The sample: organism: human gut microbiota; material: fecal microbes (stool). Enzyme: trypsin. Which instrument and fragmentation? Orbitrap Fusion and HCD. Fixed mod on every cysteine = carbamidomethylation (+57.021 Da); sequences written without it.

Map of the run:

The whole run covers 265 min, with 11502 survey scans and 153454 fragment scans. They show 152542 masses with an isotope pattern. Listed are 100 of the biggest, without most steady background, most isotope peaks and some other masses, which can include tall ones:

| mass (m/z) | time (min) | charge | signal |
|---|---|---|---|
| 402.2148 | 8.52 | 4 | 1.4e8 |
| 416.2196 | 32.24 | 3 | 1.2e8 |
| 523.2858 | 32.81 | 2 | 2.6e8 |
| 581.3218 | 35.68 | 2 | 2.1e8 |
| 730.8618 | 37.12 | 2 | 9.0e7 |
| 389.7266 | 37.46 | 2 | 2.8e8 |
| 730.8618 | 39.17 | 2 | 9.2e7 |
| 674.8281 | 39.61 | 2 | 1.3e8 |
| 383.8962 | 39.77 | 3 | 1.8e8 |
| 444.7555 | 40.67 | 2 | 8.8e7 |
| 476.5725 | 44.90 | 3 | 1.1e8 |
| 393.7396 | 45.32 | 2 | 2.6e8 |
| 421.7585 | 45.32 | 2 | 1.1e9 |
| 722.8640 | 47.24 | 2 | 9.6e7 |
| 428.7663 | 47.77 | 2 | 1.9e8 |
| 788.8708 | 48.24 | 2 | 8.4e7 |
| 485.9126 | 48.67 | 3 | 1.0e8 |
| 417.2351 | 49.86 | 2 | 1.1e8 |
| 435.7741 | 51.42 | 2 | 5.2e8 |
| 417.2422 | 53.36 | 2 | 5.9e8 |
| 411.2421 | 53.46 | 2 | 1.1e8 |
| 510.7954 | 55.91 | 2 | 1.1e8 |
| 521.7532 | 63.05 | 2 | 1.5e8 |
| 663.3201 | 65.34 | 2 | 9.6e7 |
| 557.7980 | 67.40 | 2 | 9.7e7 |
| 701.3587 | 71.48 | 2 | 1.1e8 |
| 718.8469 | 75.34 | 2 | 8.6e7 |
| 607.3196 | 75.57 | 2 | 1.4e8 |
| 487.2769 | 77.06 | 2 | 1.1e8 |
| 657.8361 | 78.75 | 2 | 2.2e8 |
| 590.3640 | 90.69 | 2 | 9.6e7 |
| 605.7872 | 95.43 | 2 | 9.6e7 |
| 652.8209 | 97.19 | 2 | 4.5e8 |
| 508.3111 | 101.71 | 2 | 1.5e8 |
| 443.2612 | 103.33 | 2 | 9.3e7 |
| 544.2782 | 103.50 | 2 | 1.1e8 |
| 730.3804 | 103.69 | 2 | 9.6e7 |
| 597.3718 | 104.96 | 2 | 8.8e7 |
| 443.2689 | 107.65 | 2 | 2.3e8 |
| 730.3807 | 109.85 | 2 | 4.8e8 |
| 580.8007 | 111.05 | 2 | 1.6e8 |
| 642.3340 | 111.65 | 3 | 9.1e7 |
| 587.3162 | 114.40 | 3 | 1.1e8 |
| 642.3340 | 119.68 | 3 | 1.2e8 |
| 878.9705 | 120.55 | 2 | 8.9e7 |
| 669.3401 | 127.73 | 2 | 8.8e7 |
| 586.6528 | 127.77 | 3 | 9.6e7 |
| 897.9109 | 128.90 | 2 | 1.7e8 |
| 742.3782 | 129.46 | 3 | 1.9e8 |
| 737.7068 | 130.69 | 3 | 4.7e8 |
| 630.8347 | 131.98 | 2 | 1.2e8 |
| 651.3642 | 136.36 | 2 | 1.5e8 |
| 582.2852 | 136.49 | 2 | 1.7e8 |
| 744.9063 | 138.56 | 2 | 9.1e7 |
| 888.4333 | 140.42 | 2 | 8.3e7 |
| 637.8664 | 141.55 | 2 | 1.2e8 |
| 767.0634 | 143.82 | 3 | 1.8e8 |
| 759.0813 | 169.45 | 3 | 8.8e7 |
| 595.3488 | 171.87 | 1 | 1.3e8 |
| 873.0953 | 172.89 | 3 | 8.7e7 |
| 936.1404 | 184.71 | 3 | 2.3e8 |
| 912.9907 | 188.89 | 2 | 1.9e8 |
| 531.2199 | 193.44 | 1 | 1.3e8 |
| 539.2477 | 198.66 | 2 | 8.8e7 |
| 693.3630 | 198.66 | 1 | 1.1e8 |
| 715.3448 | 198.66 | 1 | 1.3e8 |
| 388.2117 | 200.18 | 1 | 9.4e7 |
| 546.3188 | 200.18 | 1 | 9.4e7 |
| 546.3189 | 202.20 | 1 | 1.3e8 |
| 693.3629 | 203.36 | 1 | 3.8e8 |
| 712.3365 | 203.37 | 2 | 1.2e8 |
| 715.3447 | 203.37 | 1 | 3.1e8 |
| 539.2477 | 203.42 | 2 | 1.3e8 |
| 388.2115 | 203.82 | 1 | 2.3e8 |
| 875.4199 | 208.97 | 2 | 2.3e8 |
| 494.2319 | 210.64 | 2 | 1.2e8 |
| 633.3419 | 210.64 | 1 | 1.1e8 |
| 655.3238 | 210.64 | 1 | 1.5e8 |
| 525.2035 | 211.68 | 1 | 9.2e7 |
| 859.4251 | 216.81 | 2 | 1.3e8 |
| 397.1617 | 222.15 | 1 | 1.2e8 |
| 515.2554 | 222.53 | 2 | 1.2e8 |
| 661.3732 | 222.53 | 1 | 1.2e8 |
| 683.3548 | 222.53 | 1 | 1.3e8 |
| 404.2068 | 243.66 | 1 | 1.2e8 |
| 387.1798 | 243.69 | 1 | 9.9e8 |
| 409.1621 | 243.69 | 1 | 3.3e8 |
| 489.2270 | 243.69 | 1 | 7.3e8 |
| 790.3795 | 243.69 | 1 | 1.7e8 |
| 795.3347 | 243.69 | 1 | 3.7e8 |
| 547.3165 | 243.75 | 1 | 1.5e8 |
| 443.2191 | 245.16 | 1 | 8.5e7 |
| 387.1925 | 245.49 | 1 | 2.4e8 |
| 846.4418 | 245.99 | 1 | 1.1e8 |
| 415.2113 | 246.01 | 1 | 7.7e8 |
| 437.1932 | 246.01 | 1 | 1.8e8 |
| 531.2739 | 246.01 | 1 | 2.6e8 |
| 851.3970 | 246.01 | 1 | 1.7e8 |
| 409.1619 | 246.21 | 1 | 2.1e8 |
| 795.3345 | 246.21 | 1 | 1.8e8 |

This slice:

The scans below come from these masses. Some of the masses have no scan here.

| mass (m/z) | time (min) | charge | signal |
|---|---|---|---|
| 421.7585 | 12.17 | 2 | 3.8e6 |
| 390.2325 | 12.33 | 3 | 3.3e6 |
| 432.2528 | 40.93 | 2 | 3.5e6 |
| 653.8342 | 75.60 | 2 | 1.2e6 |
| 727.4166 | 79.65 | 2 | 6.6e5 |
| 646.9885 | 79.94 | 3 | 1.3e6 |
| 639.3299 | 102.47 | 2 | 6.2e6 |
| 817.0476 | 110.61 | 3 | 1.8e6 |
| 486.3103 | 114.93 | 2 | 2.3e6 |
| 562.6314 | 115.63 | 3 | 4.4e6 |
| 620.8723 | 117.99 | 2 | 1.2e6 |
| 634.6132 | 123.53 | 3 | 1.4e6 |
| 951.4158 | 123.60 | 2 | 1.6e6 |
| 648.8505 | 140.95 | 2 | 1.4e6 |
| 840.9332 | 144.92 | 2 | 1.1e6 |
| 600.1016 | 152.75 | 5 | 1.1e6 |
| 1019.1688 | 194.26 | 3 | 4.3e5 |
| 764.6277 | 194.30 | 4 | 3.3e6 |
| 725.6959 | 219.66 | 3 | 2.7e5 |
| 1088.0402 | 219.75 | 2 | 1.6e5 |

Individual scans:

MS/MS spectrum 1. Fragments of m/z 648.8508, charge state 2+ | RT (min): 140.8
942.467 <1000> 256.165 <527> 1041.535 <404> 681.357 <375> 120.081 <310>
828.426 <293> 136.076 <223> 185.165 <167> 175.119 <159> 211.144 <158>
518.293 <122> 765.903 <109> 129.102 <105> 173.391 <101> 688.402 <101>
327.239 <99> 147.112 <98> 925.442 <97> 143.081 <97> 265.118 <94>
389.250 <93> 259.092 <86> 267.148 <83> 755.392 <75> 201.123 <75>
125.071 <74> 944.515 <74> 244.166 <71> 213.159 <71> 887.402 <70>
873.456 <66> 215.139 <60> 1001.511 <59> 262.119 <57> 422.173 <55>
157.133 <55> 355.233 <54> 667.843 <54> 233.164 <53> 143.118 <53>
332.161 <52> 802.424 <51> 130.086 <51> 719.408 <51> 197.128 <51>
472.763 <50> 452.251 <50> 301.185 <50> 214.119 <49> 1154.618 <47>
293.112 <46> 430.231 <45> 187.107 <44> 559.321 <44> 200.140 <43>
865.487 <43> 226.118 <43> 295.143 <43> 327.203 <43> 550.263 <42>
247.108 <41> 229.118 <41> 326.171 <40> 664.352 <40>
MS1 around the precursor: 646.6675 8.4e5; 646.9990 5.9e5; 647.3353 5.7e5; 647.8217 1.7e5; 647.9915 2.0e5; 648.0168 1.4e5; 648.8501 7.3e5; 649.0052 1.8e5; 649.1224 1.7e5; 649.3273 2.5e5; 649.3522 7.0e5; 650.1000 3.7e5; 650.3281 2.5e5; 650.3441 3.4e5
Peak annotations: 120.081 [imm F]; 125.071 [b2-H2O]; 136.076 [imm Y]; 143.081 [b2]; 175.119 [y1]; 185.165 [internal LV-CO]; 197.128 [internal TL-H2O]; 213.159 [internal LV]; 214.119 [internal VN]; 215.139 [internal TL]; 256.165 [b3]; 262.119 [internal NF]; 265.118 [internal YE-CO]; 293.112 [internal YE]; 327.203 [internal LVN]; 327.239 [a4]; 355.233 [b4]; 389.250 [y3]; 452.251 [b5-NH3]; 518.293 [y4]; 681.357 [y5]; 828.426 [y6]; 925.442 [y7-NH3]; 942.467 [y7]; 1041.535 [y8]; 1154.618 [y9]
First choice: AALVNFYETLR (firm)

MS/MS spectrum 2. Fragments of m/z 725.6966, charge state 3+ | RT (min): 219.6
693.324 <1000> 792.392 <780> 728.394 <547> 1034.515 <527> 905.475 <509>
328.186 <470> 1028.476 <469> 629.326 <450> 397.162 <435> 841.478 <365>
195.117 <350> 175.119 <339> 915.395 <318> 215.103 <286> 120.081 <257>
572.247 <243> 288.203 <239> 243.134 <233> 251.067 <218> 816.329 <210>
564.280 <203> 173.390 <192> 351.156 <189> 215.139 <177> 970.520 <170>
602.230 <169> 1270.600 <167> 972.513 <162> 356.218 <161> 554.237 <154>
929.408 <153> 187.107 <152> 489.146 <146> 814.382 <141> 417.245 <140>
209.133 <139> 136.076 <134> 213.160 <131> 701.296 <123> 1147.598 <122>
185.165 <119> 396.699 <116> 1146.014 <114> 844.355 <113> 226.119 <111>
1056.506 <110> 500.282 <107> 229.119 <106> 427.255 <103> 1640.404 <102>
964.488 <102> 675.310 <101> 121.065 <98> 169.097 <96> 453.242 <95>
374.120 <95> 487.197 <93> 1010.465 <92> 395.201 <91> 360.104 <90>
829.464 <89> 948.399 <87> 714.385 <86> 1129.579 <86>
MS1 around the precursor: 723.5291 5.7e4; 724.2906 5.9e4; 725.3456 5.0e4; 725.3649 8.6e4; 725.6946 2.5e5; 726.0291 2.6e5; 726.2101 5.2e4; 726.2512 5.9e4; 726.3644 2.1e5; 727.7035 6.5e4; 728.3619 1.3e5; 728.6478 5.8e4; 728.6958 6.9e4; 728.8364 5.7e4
Peak annotations: 175.119 [y1]; 185.165 [internal LV-CO]; 187.107 [a2]; 213.160 [internal LV]; 215.103 [b2]; 215.139 [internal EL-CO]; 229.119 [internal DL]; 243.134 [internal EL]; 288.203 [y2]; 328.186 [b3]; 356.218 [internal ELL]; 360.104 [internal DDE]; 374.120 [internal DEE]; 396.699 [y6++]; 417.245 [y3]; 427.255 [b4]; 453.242 [y7++]; 489.146 [internal DDEE]; 500.282 [y4-CH4SO]; 564.280 [y4]; 629.326 [y5-CH4SO]; 675.310 [y5-H2O]; 693.324 [y5]; 728.394 [y6-CH4SO]; 792.392 [y6]; 841.478 [y7-CH4SO]; 905.475 [y7]; 915.395 [b8]; 970.520 [y8-CH4SO]; 1010.465 [b9-H2O]; 1028.476 [b9]; 1034.515 [y8]; 1129.579 [y9-H2O]; 1147.598 [y9]; 1270.600 [b11]
First choice: VDLVDDEELLELVEM(ox)EIR (firm)

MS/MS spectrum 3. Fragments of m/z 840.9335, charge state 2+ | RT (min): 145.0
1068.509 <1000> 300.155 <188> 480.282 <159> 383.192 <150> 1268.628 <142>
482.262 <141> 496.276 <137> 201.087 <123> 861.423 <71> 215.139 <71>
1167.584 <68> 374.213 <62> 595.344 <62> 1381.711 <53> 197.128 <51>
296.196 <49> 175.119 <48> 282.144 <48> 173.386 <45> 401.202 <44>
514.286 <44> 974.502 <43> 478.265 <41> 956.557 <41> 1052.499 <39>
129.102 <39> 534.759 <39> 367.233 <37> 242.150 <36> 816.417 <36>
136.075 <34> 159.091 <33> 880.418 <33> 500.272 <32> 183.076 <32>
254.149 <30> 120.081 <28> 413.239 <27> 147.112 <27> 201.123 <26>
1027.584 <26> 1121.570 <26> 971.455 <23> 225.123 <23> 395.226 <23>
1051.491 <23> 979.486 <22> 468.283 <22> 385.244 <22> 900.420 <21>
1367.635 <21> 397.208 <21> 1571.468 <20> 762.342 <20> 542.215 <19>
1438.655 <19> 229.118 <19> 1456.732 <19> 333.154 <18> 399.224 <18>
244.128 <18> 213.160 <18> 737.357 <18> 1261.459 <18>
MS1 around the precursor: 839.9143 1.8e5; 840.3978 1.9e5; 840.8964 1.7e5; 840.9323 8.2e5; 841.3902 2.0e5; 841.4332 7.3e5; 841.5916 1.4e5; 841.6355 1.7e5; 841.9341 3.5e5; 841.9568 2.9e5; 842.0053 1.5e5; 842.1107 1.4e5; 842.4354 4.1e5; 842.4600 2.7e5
Peak annotations: 120.081 [imm F]; 136.075 [imm Y]; 175.119 [y1]; 183.076 [b2-H2O]; 197.128 [internal VP]; 201.087 [b2]; 201.123 [internal TV]; 213.160 [internal VI]; 215.139 [internal IT]; 282.144 [b3-H2O]; 300.155 [b3]; 374.213 [y3]; 385.244 [a4]; 395.226 [b4-H2O]; 413.239 [b4]; 496.276 [b5-H2O]; 514.286 [b5]; 534.759 [y9++]; 595.344 [b6-H2O]; 737.357 [y6]; 900.420 [y7]; 971.455 [y8]; 1051.491 [y9-NH3]; 1068.509 [y9]; 1167.584 [y10]; 1268.628 [y11]; 1381.711 [y12]
First choice: EAVITVPAYFTDAQR (firm)

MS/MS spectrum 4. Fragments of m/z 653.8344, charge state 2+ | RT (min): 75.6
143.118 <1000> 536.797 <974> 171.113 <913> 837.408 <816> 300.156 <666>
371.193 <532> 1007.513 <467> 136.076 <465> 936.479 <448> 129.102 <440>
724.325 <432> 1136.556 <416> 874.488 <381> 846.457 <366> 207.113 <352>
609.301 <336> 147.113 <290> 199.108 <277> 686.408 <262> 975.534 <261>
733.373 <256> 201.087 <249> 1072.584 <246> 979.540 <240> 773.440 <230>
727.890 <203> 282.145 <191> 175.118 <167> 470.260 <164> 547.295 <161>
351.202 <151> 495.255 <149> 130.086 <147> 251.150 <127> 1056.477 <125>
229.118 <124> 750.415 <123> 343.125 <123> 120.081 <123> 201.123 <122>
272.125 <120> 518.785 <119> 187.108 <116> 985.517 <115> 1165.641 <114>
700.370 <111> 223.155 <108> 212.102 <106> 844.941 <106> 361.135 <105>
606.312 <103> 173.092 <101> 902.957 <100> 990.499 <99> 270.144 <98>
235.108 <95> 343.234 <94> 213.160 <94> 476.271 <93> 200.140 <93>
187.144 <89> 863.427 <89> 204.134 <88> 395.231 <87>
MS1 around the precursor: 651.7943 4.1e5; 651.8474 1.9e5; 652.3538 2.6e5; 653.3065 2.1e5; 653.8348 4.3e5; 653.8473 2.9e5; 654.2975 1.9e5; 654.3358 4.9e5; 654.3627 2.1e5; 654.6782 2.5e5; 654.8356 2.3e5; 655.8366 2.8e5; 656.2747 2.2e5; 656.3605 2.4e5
Peak annotations: 120.081 [imm F]; 129.102 [y1-H2O]; 130.086 [y1-NH3]; 143.118 [a2]; 147.113 [y1]; 171.113 [b2]; 173.092 [internal EA-CO]; 187.108 [y2-NH3]; 201.087 [internal EA]; 201.123 [internal VE-CO]; 204.134 [y2]; 207.113 [internal SF-CO]; 213.160 [internal VI]; 229.118 [internal VE]; 235.108 [internal SF]; 282.145 [b3-H2O]; 300.156 [b3]; 351.202 [y3]; 371.193 [b4]; 470.260 [b5]; 495.255 [y5]; 609.301 [y6]; 724.325 [y7]; 837.408 [y8]; 936.479 [y9]; 1007.513 [y10]; 1136.556 [y11]
First choice: AVEAVIDNGSFGK (firm)

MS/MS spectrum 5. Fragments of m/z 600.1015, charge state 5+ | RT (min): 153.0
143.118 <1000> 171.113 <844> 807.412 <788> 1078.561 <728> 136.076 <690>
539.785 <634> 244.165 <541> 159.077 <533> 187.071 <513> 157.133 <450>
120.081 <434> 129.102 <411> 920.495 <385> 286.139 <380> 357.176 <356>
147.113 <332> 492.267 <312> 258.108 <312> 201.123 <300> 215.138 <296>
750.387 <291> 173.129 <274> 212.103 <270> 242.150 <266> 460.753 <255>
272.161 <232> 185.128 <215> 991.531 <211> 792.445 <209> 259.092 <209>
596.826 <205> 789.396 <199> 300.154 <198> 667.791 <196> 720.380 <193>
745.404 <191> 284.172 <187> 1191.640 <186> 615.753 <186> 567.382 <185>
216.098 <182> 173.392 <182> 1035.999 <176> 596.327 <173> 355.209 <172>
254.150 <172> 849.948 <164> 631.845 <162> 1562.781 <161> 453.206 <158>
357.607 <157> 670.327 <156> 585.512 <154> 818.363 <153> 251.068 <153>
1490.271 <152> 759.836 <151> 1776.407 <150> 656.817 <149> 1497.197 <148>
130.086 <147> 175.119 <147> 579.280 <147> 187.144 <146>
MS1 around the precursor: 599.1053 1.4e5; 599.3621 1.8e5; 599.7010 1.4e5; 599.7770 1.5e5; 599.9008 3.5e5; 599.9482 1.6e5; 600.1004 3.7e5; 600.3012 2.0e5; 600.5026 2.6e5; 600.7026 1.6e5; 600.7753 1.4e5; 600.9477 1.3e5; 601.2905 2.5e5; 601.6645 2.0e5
Peak annotations: 129.102 [y1-H2O]; 130.086 [y1-NH3]; 143.118 [a2]; 147.113 [y1]; 157.133 [internal AL-CO]; 159.077 [internal SA]; 171.113 [b2]; 173.129 [internal LS-CO]; 185.128 [internal AL]; 187.071 [internal AD]; 187.144 [internal LT-CO]; 201.123 [internal LS]; 212.103 [internal PN]; 215.138 [internal LT]; 216.098 [internal TN]; 242.150 [internal AVA]; 254.150 [internal ALS-H2O]; 258.108 [internal ADA]; 272.161 [internal ALS]; 284.172 [y2]; 286.139 [b3]; 300.154 [internal DAL]; 355.209 [y3]; 357.176 [b4]; 453.206 [internal SDLH]; 460.753 [y8++]; 492.267 [y4]; 539.785 [y10++]; 596.327 [y11++]; 596.826 [y11++ isotope]; 631.845 [y12++]; 720.380 [y6]; 789.396 [y7-H2O]; 807.412 [y7]; 920.495 [y8]; 991.531 [y9]; 1035.999 [y19++]; 1078.561 [y10]; 1191.640 [y11]
First choice: VADALTNAVAHVDDMPNALSALSDLHAHK (firm)

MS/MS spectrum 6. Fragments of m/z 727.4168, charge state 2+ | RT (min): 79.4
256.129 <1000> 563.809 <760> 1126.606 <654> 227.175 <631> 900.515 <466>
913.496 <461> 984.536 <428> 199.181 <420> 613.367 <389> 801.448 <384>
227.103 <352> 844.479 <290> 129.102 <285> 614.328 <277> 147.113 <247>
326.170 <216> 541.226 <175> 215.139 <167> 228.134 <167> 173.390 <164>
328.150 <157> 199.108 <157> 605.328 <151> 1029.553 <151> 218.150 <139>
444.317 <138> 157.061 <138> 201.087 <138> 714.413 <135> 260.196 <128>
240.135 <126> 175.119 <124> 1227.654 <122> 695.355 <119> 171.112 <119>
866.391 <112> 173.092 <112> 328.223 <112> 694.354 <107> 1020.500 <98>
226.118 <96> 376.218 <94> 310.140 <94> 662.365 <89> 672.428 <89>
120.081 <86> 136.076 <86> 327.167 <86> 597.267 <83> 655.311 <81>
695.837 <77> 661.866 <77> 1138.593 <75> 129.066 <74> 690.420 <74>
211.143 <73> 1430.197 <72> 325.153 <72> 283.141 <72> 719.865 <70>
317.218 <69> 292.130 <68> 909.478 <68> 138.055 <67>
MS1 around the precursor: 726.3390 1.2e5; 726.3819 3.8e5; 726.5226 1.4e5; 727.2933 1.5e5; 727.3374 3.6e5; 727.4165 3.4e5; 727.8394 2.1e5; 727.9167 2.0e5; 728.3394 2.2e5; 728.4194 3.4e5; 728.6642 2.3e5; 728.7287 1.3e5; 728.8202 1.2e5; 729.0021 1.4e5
Peak annotations: 129.102 [y1-H2O]; 147.113 [y1]; 171.112 [internal AV]; 199.108 [internal TP]; 199.181 [a2]; 215.139 [internal LT]; 218.150 [y2]; 226.118 [internal PQ]; 227.103 [internal PE]; 227.175 [b2]; 310.140 [internal TPE-H2O]; 317.218 [y3]; 326.170 [internal PEV]; 327.167 [internal TPQ]; 328.150 [internal TPE]; 328.223 [b3]; 563.809 [y11++]; 605.328 [y12-H2O++]; 613.367 [y6]; 614.328 [y12++]; 661.866 [y13-H2O++]; 662.365 [y13-NH3++]; 714.413 [y7]; 801.448 [y8]; 900.515 [y9]; 1029.553 [y10]; 1126.606 [y11]; 1227.654 [y12]
First choice: ILTPEVSTPQAVAK (firm)

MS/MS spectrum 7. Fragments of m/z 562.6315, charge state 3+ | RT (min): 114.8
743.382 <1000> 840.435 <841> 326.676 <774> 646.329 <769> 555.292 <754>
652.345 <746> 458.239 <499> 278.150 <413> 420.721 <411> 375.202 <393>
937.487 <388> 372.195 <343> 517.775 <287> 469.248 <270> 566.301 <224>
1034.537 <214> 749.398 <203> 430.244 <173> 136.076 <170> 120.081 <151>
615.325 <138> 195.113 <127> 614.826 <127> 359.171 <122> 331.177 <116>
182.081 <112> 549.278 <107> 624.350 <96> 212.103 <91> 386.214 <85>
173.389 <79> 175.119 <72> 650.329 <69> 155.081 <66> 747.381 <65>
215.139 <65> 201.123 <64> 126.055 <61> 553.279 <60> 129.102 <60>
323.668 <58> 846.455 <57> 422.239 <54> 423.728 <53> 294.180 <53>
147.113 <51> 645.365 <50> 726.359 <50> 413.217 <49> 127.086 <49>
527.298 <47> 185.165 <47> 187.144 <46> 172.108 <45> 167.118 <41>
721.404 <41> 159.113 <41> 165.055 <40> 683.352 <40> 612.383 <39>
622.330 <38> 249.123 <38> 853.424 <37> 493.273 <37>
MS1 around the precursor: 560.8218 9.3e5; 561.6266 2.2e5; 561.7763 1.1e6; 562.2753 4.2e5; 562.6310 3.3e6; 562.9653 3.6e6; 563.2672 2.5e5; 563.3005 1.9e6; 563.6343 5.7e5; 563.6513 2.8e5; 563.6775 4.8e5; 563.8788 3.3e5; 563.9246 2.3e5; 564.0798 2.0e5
Peak annotations: 120.081 [imm F]; 155.081 [b2-H2O]; 175.119 [y1]; 375.202 [y6++]; 423.728 [y7++]; 646.329 [b6]; 743.382 [b7]; 747.381 [b14-H2O++]; 749.398 [y6]; 840.435 [b8]; 846.455 [y7]; 937.487 [b9]
First choice: ATCSLLPPPSFSPRR (speculative)

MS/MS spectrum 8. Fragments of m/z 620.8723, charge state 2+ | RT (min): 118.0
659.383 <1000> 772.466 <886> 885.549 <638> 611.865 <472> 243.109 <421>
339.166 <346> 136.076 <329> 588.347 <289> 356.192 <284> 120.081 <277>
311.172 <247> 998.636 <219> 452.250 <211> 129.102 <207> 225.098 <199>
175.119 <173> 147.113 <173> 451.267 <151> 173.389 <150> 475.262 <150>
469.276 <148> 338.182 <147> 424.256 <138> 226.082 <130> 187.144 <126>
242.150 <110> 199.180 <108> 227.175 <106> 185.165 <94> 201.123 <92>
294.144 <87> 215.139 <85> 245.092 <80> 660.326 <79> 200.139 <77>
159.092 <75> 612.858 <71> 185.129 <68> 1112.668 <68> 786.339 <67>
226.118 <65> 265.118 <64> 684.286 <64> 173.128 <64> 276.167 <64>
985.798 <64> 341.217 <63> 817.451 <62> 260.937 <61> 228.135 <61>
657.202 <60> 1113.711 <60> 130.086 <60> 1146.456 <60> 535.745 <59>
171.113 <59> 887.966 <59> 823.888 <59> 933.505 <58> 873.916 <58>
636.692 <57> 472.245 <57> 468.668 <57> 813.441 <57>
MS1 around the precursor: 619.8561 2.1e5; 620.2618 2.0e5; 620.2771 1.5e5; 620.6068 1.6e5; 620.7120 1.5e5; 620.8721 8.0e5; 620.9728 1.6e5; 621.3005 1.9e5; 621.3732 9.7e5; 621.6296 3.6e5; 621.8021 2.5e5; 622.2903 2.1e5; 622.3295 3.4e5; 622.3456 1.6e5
Peak annotations: 175.119 [y1]; 185.129 [internal IA]; 199.180 [internal IL-CO]; 200.139 [internal NI-CO]; 225.098 [b2-H2O]; 226.082 [b2-NH3]; 227.175 [internal IL]; 228.135 [internal NI]; 242.150 [internal LQ]; 243.109 [b2]; 276.167 [y2]; 338.182 [b3-H2O]; 339.166 [b3-NH3]; 341.217 [internal NIL]; 356.192 [b3]; 451.267 [b4-H2O]; 452.250 [b4-NH3]; 469.276 [b4]; 475.262 [y4]; 588.347 [y5]; 611.865 [prec-H2O++]; 659.383 [y6]; 772.466 [y7]; 885.549 [y8]; 998.636 [y9]
First choice: QNILIALQATR (firm)

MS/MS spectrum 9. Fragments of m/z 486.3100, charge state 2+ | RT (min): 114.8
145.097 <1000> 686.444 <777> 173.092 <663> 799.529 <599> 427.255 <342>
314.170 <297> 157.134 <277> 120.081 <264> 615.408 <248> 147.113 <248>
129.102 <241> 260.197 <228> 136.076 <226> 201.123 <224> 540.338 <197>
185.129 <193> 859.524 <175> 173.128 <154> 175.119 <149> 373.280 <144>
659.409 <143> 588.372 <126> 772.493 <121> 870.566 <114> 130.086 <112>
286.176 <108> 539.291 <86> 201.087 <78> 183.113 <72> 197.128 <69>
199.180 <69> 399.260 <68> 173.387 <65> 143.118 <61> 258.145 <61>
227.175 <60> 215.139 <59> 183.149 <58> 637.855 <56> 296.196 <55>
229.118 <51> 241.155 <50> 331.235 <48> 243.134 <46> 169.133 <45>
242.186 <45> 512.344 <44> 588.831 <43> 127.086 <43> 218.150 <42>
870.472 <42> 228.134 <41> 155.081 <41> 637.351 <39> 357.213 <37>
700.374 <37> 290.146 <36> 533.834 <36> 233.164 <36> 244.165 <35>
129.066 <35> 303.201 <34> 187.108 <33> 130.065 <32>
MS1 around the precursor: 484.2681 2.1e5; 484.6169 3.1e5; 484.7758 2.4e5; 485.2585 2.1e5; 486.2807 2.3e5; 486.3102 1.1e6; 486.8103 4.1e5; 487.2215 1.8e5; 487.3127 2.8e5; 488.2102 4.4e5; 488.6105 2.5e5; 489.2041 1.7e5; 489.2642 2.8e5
Peak annotations: 129.102 [y1-H2O]; 130.086 [y1-NH3]; 145.097 [a2]; 147.113 [y1]; 155.081 [b2-H2O]; 157.134 [internal AI-CO]; 173.092 [b2]; 185.129 [internal AI]; 199.180 [internal IL-CO]; 201.087 [internal AE]; 215.139 [internal EI-CO]; 227.175 [internal IL]; 242.186 [y2-H2O]; 243.134 [internal EI]; 260.197 [y2]; 286.176 [b3]; 314.170 [internal IAE]; 357.213 [b4]; 373.280 [y3]; 427.255 [internal IAEI]; 615.408 [y5]; 686.444 [y6]; 799.529 [y7]; 870.566 [y8]
First choice: TAIAEILLK (good)

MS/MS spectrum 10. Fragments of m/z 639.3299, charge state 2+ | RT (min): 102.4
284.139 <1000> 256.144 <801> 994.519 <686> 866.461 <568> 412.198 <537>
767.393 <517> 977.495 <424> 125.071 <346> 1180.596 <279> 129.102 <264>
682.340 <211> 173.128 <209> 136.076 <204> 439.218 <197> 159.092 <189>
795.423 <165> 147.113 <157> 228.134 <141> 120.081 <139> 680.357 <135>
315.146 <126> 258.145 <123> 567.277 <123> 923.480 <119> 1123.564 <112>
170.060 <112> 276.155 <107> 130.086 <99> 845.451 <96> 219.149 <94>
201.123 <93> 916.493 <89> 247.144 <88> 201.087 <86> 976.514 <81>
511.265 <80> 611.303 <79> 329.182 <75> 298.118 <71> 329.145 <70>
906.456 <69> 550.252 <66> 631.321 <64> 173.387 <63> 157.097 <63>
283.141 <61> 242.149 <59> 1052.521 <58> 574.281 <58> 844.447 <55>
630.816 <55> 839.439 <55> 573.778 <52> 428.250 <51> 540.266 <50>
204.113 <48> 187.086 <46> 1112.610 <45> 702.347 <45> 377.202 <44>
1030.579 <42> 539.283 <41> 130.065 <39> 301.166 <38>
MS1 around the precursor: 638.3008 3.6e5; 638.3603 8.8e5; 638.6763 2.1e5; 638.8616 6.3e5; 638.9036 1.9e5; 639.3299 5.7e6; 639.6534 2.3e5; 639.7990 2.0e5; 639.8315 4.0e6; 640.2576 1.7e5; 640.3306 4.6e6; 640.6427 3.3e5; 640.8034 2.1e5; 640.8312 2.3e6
Peak annotations: 129.102 [y1-H2O]; 130.086 [y1-NH3]; 136.076 [imm Y]; 147.113 [y1]; 159.092 [imm W]; 173.128 [internal SL-CO]; 201.123 [internal SL]; 228.134 [internal QV]; 242.149 [internal LQ]; 256.144 [a2]; 258.145 [y2-H2O]; 276.155 [y2]; 284.139 [b2]; 315.146 [internal WQ]; 329.182 [internal SLQ]; 412.198 [b3]; 428.250 [internal QVSL]; 439.218 [y3]; 511.265 [b4]; 550.252 [y4-NH3]; 567.277 [y4]; 630.816 [prec-NH3++]; 631.321 [prec-NH3++ isotope]; 680.357 [y5]; 767.393 [y6]; 839.439 [b7]; 866.461 [y7]; 976.514 [y8-H2O]; 977.495 [y8-NH3]; 994.519 [y8]; 1180.596 [y9]
First choice: PWQVSLQYEK (firm)

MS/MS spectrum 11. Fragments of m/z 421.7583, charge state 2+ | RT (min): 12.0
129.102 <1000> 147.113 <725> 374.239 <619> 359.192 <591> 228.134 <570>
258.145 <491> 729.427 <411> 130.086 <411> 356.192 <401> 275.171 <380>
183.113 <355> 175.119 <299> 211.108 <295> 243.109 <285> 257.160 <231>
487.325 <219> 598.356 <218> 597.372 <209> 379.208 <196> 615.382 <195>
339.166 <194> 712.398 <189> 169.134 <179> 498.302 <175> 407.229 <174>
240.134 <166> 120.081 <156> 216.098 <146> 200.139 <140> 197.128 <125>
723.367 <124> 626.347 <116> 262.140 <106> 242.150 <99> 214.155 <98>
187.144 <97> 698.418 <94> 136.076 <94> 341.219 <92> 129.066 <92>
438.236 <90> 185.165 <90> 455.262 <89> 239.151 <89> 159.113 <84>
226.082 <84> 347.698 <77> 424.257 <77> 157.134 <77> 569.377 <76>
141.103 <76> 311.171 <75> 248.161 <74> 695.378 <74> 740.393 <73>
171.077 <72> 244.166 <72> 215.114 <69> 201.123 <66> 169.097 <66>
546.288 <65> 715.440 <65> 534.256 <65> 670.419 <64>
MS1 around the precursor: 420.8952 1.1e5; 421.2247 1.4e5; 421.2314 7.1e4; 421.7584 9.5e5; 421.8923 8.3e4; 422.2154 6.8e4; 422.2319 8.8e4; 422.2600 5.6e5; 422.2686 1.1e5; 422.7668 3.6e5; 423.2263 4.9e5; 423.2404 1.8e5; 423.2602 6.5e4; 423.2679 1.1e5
Peak annotations: 129.102 [y1-H2O]; 130.086 [y1-NH3]; 147.113 [y1]; 200.139 [a2]; 211.108 [b2-NH3]; 228.134 [b2]; 244.166 [y4++]; 339.166 [b3-NH3]; 341.219 [internal LIN]; 356.192 [b3]; 374.239 [y3]; 487.325 [y4]; 598.356 [y5-NH3]; 615.382 [y5]; 712.398 [y6-NH3]; 729.427 [y6]
First choice: LNQLINK (fair)

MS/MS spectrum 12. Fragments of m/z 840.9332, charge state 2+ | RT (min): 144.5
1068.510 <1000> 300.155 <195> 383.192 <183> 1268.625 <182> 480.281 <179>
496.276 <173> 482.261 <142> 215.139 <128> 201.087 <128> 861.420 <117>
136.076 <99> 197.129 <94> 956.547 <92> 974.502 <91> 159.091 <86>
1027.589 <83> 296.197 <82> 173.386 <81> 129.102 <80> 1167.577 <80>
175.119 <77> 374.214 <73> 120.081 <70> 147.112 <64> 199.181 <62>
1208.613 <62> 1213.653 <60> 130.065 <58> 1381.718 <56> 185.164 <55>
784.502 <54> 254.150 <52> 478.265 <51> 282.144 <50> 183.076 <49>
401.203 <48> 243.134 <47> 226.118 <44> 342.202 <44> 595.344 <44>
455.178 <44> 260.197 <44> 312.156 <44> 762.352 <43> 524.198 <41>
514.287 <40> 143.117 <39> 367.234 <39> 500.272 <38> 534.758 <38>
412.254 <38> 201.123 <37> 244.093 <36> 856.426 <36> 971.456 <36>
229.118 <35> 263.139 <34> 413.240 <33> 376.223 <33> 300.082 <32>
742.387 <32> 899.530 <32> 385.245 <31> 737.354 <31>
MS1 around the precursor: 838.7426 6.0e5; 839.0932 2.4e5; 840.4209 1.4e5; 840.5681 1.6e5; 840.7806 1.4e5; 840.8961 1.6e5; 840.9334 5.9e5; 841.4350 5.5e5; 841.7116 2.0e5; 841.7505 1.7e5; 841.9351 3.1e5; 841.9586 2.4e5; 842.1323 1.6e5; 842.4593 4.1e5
Same precursor as scan 3 and at about the same time. The peaks in common include that scan's y3, y6, y8, y9, y9++, y10, y11 and y12.
Peak annotations: 120.081 [imm F]; 136.076 [imm Y]; 175.119 [y1]; 183.076 [b2-H2O]; 197.129 [internal VP]; 201.087 [b2]; 201.123 [internal TV]; 215.139 [internal IT]; 282.144 [b3-H2O]; 300.155 [b3]; 374.214 [y3]; 385.245 [a4]; 413.240 [b4]; 496.276 [b5-H2O]; 514.287 [b5]; 534.758 [y9++]; 595.344 [b6-H2O]; 737.354 [y6]; 971.456 [y8]; 1068.510 [y9]; 1167.577 [y10]; 1268.625 [y11]; 1381.718 [y12]
First choice: EAVITVPAYFTDAQR (firm)

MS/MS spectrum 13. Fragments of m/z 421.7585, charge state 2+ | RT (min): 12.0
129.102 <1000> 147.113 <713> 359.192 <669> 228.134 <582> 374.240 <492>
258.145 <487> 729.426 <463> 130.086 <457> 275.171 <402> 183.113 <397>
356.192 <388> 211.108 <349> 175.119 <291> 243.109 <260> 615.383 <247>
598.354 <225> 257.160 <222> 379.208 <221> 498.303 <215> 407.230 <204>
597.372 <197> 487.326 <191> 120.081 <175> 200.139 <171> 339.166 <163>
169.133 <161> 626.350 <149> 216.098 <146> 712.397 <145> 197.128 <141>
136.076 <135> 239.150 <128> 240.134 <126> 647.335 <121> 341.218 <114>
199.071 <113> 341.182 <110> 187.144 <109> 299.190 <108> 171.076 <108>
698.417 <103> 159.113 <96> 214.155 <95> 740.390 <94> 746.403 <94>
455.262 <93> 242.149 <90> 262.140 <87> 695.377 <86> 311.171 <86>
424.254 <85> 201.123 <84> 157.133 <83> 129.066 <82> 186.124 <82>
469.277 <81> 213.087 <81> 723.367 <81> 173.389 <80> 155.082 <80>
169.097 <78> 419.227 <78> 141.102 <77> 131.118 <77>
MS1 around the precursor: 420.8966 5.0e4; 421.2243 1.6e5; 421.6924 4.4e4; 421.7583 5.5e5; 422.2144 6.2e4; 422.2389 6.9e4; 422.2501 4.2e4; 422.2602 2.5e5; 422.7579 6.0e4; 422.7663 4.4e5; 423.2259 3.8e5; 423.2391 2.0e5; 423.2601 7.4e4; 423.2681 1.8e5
Peak annotations: 129.102 [y1-H2O]; 130.086 [y1-NH3]; 147.113 [y1]; 200.139 [a2]; 211.108 [b2-NH3]; 228.134 [b2]; 339.166 [b3-NH3]; 341.218 [internal LIN]; 356.192 [b3]; 374.240 [y3]; 469.277 [b4]; 487.326 [y4]; 598.354 [y5-NH3]; 615.383 [y5]; 712.397 [y6-NH3]; 729.426 [y6]
First choice: LNQLINK (fair)

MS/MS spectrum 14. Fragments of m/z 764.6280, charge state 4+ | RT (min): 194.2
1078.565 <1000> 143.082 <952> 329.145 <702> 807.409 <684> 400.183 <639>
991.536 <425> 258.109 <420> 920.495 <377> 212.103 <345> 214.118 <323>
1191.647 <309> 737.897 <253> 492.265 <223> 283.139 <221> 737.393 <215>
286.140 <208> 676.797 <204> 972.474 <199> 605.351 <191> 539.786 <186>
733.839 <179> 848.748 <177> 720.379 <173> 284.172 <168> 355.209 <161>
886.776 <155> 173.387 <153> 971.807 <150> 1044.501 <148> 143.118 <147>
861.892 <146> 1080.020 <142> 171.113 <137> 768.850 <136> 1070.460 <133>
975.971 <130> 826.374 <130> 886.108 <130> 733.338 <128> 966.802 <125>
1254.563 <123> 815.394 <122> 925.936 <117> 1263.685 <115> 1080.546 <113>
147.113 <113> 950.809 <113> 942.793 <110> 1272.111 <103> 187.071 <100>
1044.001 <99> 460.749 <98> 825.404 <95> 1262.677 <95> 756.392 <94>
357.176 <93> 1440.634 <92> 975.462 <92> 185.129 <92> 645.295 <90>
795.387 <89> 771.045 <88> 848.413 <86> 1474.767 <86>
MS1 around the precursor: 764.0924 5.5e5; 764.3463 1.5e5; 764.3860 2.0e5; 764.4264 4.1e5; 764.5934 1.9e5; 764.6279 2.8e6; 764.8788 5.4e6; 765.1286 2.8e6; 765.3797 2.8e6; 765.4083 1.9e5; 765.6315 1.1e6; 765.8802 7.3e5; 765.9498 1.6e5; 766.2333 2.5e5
Against scan 5, the neutral mass is about 59.01 Da heavier. The peaks in common include that scan's y6, y7, y8, y8++, y9, y10, y10++ and y11.
Peak annotations: 143.082 [b1]; 143.118 [internal AV-CO]; 147.113 [y1]; 171.113 [internal AV]; 185.129 [internal AL]; 187.071 [internal AD]; 212.103 [internal PN]; 214.118 [b2]; 258.109 [internal ADA]; 283.139 [internal PNA]; 284.172 [y2]; 329.145 [b3]; 355.209 [y3]; 400.183 [b4]; 460.749 [y8++]; 492.265 [y4]; 539.786 [y10++]; 605.351 [y5]; 720.379 [y6]; 737.393 [y14++]; 737.897 [y14++ isotope]; 807.409 [y7]; 848.413 [y24+++]; 848.748 [y24+++ isotope]; 886.108 [y25+++]; 920.495 [y8]; 925.936 [y17++]; 971.807 [y28+++]; 975.462 [y18++]; 975.971 [y18++ isotope]; 991.536 [y9]; 1044.001 [y19++]; 1044.501 [y19++ isotope]; 1078.565 [y10]; 1191.647 [y11]; 1262.677 [y12]; 1263.685 [y12 isotope]; 1272.111 [y24++]
First choice: (carb)-VADALTNAVAHVDDM(ox)PNALSALSDLHAHK (good)

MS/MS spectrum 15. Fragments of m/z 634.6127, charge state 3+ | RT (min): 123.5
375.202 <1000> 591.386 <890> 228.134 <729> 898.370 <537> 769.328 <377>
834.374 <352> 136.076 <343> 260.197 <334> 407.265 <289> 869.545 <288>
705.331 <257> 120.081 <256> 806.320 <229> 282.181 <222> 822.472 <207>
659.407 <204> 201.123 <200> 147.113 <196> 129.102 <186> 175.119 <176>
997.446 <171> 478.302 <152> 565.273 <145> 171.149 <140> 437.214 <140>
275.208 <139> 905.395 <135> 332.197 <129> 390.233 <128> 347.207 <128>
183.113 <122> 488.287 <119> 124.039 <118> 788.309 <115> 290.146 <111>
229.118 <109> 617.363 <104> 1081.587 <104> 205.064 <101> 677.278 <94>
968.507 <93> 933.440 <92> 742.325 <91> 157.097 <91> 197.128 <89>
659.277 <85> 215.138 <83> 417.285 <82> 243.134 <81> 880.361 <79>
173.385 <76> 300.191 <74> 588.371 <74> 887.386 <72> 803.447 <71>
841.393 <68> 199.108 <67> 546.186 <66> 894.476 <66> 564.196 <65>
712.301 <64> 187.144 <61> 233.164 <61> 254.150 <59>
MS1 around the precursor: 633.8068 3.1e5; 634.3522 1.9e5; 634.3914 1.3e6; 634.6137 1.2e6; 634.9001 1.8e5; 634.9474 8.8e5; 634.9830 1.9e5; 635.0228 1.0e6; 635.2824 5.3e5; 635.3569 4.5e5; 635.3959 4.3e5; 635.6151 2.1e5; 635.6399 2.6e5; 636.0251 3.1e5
Peak annotations: 120.081 [imm F]; 175.119 [y1]; 205.064 [b2]; 290.146 [y2]; 437.214 [y3]; 546.186 [b5-H2O]; 564.196 [b5]; 565.273 [y4]; 659.277 [b6-H2O]; 677.278 [b6]; 705.331 [y6-CH4SO]; 712.301 [y5]; 742.325 [b7-CH4SO]; 769.328 [y6]; 788.309 [b7-H2O]; 806.320 [b7]; 834.374 [y7-CH4SO]; 841.393 [b8-CH4SO]; 880.361 [y7-H2O]; 887.386 [b8-H2O]; 898.370 [y7]; 905.395 [b8]; 933.440 [y8-CH4SO]; 997.446 [y8]
First choice: GM(ox)ETELEVVEGM(ox)QFDR (firm)

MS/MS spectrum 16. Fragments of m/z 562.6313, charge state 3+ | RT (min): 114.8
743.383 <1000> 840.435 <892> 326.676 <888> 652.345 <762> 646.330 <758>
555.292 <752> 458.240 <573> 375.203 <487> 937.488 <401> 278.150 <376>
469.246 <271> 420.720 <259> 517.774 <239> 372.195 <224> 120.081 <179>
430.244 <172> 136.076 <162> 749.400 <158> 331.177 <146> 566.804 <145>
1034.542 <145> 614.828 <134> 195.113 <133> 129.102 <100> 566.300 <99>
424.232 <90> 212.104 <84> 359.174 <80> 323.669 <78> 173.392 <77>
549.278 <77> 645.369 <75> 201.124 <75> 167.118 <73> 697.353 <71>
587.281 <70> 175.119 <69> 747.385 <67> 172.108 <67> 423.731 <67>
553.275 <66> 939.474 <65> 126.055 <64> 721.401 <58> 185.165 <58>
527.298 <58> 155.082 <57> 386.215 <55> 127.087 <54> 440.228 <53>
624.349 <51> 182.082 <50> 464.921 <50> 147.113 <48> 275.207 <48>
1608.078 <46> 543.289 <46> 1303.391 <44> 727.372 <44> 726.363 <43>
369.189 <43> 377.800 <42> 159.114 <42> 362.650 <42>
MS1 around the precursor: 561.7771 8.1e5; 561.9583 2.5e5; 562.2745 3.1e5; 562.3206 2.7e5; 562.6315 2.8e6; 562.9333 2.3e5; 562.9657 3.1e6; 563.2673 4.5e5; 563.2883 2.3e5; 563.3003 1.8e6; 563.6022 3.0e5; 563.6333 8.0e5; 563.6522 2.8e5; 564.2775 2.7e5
Peak annotations: 120.081 [imm F]; 155.082 [b2-H2O]; 175.119 [y1]; 375.203 [y6++]; 423.731 [y7++]; 646.330 [b6]; 743.383 [b7]; 747.385 [b14-H2O++]; 749.400 [y6]; 840.435 [b8]; 937.488 [b9]
First choice: ATCSLLPPPSFSPRR (speculative)

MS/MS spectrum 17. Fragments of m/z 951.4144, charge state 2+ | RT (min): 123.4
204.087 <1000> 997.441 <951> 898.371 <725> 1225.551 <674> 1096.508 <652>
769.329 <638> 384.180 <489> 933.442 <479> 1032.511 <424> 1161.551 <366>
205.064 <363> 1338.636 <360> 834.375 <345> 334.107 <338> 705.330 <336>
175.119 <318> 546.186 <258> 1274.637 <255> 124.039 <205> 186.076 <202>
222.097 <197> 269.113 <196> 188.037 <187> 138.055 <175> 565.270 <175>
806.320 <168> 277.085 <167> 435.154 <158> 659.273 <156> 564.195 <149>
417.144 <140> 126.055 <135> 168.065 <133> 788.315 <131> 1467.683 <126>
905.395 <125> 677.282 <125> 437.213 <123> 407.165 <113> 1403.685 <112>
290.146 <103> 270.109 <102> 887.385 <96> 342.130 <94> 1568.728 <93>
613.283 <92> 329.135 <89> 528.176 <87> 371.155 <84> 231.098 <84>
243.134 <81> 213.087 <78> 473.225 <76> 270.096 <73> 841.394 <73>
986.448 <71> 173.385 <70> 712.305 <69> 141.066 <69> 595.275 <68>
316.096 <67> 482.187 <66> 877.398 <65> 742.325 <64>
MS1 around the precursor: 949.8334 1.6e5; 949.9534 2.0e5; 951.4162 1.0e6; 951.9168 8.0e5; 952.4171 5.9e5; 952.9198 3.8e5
The same neutral mass as scan 15, at another charge and at about the same time. Shared peaks include scan 15's y1, y2, y3, y4, y5, y6, y7 and y8.
Peak annotations: 141.066 [b2-CH4SO]; 175.119 [y1]; 205.064 [b2]; 213.087 [internal ET-H2O]; 231.098 [internal ET]; 243.134 [internal EL]; 270.109 [b3-CH4SO]; 277.085 [internal M(ox)E]; 290.146 [y2]; 316.096 [b3-H2O]; 334.107 [b3]; 371.155 [b4-CH4SO]; 417.144 [b4-H2O]; 435.154 [b4]; 437.213 [y3]; 473.225 [internal ETEL]; 546.186 [b5-H2O]; 564.195 [b5]; 565.270 [y4]; 613.283 [y10++]; 659.273 [b6-H2O]; 677.282 [b6]; 705.330 [y6-CH4SO]; 712.305 [y5]; 742.325 [b7-CH4SO]; 769.329 [y6]; 788.315 [b7-H2O]; 806.320 [b7]; 834.375 [y7-CH4SO]; 841.394 [b8-CH4SO]; 877.398 [a8]; 887.385 [b8-H2O]; 898.371 [y7]; 905.395 [b8]; 933.442 [y8-CH4SO]; 986.448 [b9-H2O]; 997.441 [y8]; 1032.511 [y9-CH4SO]; 1096.508 [y9]; 1161.551 [y10-CH4SO]; 1225.551 [y10]; 1274.637 [y11-CH4SO]; 1338.636 [y11]; 1403.685 [y12-CH4SO]; 1467.683 [y12]; 1568.728 [y13]
First choice: GM(ox)ETELEVVEGM(ox)QFDR (firm)

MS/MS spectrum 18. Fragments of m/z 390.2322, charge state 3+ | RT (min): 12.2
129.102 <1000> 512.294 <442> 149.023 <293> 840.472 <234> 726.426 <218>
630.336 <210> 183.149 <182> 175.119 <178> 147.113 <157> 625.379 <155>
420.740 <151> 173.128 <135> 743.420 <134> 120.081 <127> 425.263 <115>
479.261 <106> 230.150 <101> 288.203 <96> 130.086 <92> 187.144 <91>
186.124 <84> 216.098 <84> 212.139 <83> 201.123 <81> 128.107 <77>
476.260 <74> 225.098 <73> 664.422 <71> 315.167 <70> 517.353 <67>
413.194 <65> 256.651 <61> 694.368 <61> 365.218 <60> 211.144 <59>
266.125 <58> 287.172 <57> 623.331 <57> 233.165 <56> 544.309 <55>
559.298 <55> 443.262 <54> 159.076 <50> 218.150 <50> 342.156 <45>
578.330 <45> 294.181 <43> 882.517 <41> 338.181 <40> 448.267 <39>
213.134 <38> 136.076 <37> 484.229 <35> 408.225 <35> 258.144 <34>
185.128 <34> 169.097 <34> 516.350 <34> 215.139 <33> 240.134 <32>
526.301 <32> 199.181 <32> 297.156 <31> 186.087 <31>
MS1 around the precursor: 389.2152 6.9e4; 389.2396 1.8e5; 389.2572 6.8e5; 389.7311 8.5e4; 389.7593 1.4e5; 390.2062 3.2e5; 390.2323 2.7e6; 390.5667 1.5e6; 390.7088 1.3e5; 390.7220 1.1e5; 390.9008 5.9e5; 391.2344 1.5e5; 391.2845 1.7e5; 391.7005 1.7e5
Peak annotations: 175.119 [y1]; 212.139 [b2-H2O]; 213.134 [y3++]; 230.150 [b2]; 240.134 [internal GVT-H2O]; 256.651 [y4++]; 258.144 [internal GVT]; 287.172 [b3]; 288.203 [y2]; 315.167 [internal GGVT]; 338.181 [internal ISH]; 425.263 [y3]; 443.262 [b5]; 512.294 [y4]; 526.301 [b6-H2O]; 544.309 [b6]; 625.379 [y5]; 726.426 [y6]; 882.517 [y8]
First choice: K(me)SGGVTISHLR (tentative)

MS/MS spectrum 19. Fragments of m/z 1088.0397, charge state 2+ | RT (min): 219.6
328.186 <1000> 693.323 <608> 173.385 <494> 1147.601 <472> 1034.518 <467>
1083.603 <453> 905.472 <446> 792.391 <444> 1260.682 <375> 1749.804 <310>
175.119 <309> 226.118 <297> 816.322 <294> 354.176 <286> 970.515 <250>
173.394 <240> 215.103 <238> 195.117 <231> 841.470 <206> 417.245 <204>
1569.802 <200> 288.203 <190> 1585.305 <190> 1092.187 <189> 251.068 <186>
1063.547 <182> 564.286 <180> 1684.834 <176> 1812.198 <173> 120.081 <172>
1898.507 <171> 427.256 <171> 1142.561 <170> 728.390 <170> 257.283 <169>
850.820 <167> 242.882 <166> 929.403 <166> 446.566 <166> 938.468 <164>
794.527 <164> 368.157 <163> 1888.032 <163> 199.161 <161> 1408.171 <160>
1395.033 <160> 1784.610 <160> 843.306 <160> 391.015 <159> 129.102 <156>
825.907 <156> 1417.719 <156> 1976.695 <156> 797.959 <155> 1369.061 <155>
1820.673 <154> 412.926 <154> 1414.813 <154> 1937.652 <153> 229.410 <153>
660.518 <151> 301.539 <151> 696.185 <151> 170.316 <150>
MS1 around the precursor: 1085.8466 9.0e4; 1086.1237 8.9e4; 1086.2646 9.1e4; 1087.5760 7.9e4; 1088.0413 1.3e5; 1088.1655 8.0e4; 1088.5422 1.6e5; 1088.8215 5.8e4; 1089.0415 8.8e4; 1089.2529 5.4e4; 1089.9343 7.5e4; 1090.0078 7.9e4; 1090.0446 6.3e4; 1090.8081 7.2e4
The same neutral mass as scan 2, at another charge and at about the same time. Recurring here: that scan's y2, y3, y4, y5, y6, y7, y8 and y9.
Peak annotations: 175.119 [y1]; 215.103 [b2]; 288.203 [y2]; 328.186 [b3]; 417.245 [y3]; 427.256 [b4]; 564.286 [y4]; 693.323 [y5]; 728.390 [y6-CH4SO]; 792.391 [y6]; 905.472 [y7]; 970.515 [y8-CH4SO]; 1034.518 [y8]; 1083.603 [y9-CH4SO]; 1147.601 [y9]; 1260.682 [y10]; 1569.802 [y13-CH4SO]; 1684.834 [y14-CH4SO]
First choice: VDLVDDEELLELVEM(ox)EIR (firm)

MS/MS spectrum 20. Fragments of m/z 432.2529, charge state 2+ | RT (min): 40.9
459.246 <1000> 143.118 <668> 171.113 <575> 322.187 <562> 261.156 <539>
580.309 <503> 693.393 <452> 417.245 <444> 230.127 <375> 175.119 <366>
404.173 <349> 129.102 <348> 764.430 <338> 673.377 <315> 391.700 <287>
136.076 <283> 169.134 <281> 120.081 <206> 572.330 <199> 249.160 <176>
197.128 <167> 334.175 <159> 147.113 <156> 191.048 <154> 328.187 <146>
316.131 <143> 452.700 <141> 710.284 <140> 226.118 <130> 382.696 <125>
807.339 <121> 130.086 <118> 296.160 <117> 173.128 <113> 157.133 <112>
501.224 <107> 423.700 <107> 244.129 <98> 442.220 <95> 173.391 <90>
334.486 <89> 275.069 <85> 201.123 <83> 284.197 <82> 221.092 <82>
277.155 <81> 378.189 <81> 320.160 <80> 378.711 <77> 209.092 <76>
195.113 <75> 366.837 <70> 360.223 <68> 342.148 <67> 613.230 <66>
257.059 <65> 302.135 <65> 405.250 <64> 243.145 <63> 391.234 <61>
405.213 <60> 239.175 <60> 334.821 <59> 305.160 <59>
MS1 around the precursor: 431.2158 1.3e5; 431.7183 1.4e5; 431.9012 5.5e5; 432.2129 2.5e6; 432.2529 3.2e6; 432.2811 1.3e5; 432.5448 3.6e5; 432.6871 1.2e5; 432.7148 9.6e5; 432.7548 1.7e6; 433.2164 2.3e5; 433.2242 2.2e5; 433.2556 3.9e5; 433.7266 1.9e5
Peak annotations: 129.102 [y1-H2O]; 130.086 [y1-NH3]; 136.076 [imm Y]; 143.118 [a2]; 147.113 [y1]; 171.113 [b2]; 243.145 [y2-H2O]; 244.129 [y2-NH3]; 261.156 [y2]; 284.197 [b3]; 320.160 [internal YGV]; 334.175 [internal LYG]; 360.223 [y3]; 405.213 [internal ALYG]; 417.245 [y4]; 580.309 [y5]; 693.393 [y6]; 764.430 [y7]
First choice: VALYGVNK (firm)

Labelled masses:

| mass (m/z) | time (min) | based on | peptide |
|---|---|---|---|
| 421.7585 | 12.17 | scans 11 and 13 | LNQLINK (uncertain) |
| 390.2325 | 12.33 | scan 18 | K(me)SGGVTISHLR (only a guess) |
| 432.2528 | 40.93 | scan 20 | VALYGVNK |
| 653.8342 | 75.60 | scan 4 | AVEAVIDNGSFGK |
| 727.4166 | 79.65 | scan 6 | ILTPEVSTPQAVAK |
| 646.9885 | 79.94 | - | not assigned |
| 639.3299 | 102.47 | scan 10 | PWQVSLQYEK |
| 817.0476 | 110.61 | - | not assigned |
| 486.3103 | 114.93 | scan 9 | TAIAEILLK |
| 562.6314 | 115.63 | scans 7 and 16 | ATCSLLPPPSFSPRR (only a guess) |
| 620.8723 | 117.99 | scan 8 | QNILIALQATR |
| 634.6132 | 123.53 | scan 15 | GM(ox)ETELEVVEGM(ox)QFDR |
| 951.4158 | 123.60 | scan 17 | GM(ox)ETELEVVEGM(ox)QFDR |
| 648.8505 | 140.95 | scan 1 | AALVNFYETLR |
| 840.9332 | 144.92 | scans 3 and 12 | EAVITVPAYFTDAQR |
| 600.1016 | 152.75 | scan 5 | VADALTNAVAHVDDMPNALSALSDLHAHK |
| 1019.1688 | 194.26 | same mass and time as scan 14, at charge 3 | (carb)-VADALTNAVAHVDDM(ox)PNALSALSDLHAHK |
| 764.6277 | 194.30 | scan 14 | (carb)-VADALTNAVAHVDDM(ox)PNALSALSDLHAHK |
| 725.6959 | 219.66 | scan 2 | VDLVDDEELLELVEM(ox)EIR |
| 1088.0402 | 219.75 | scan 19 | VDLVDDEELLELVEM(ox)EIR |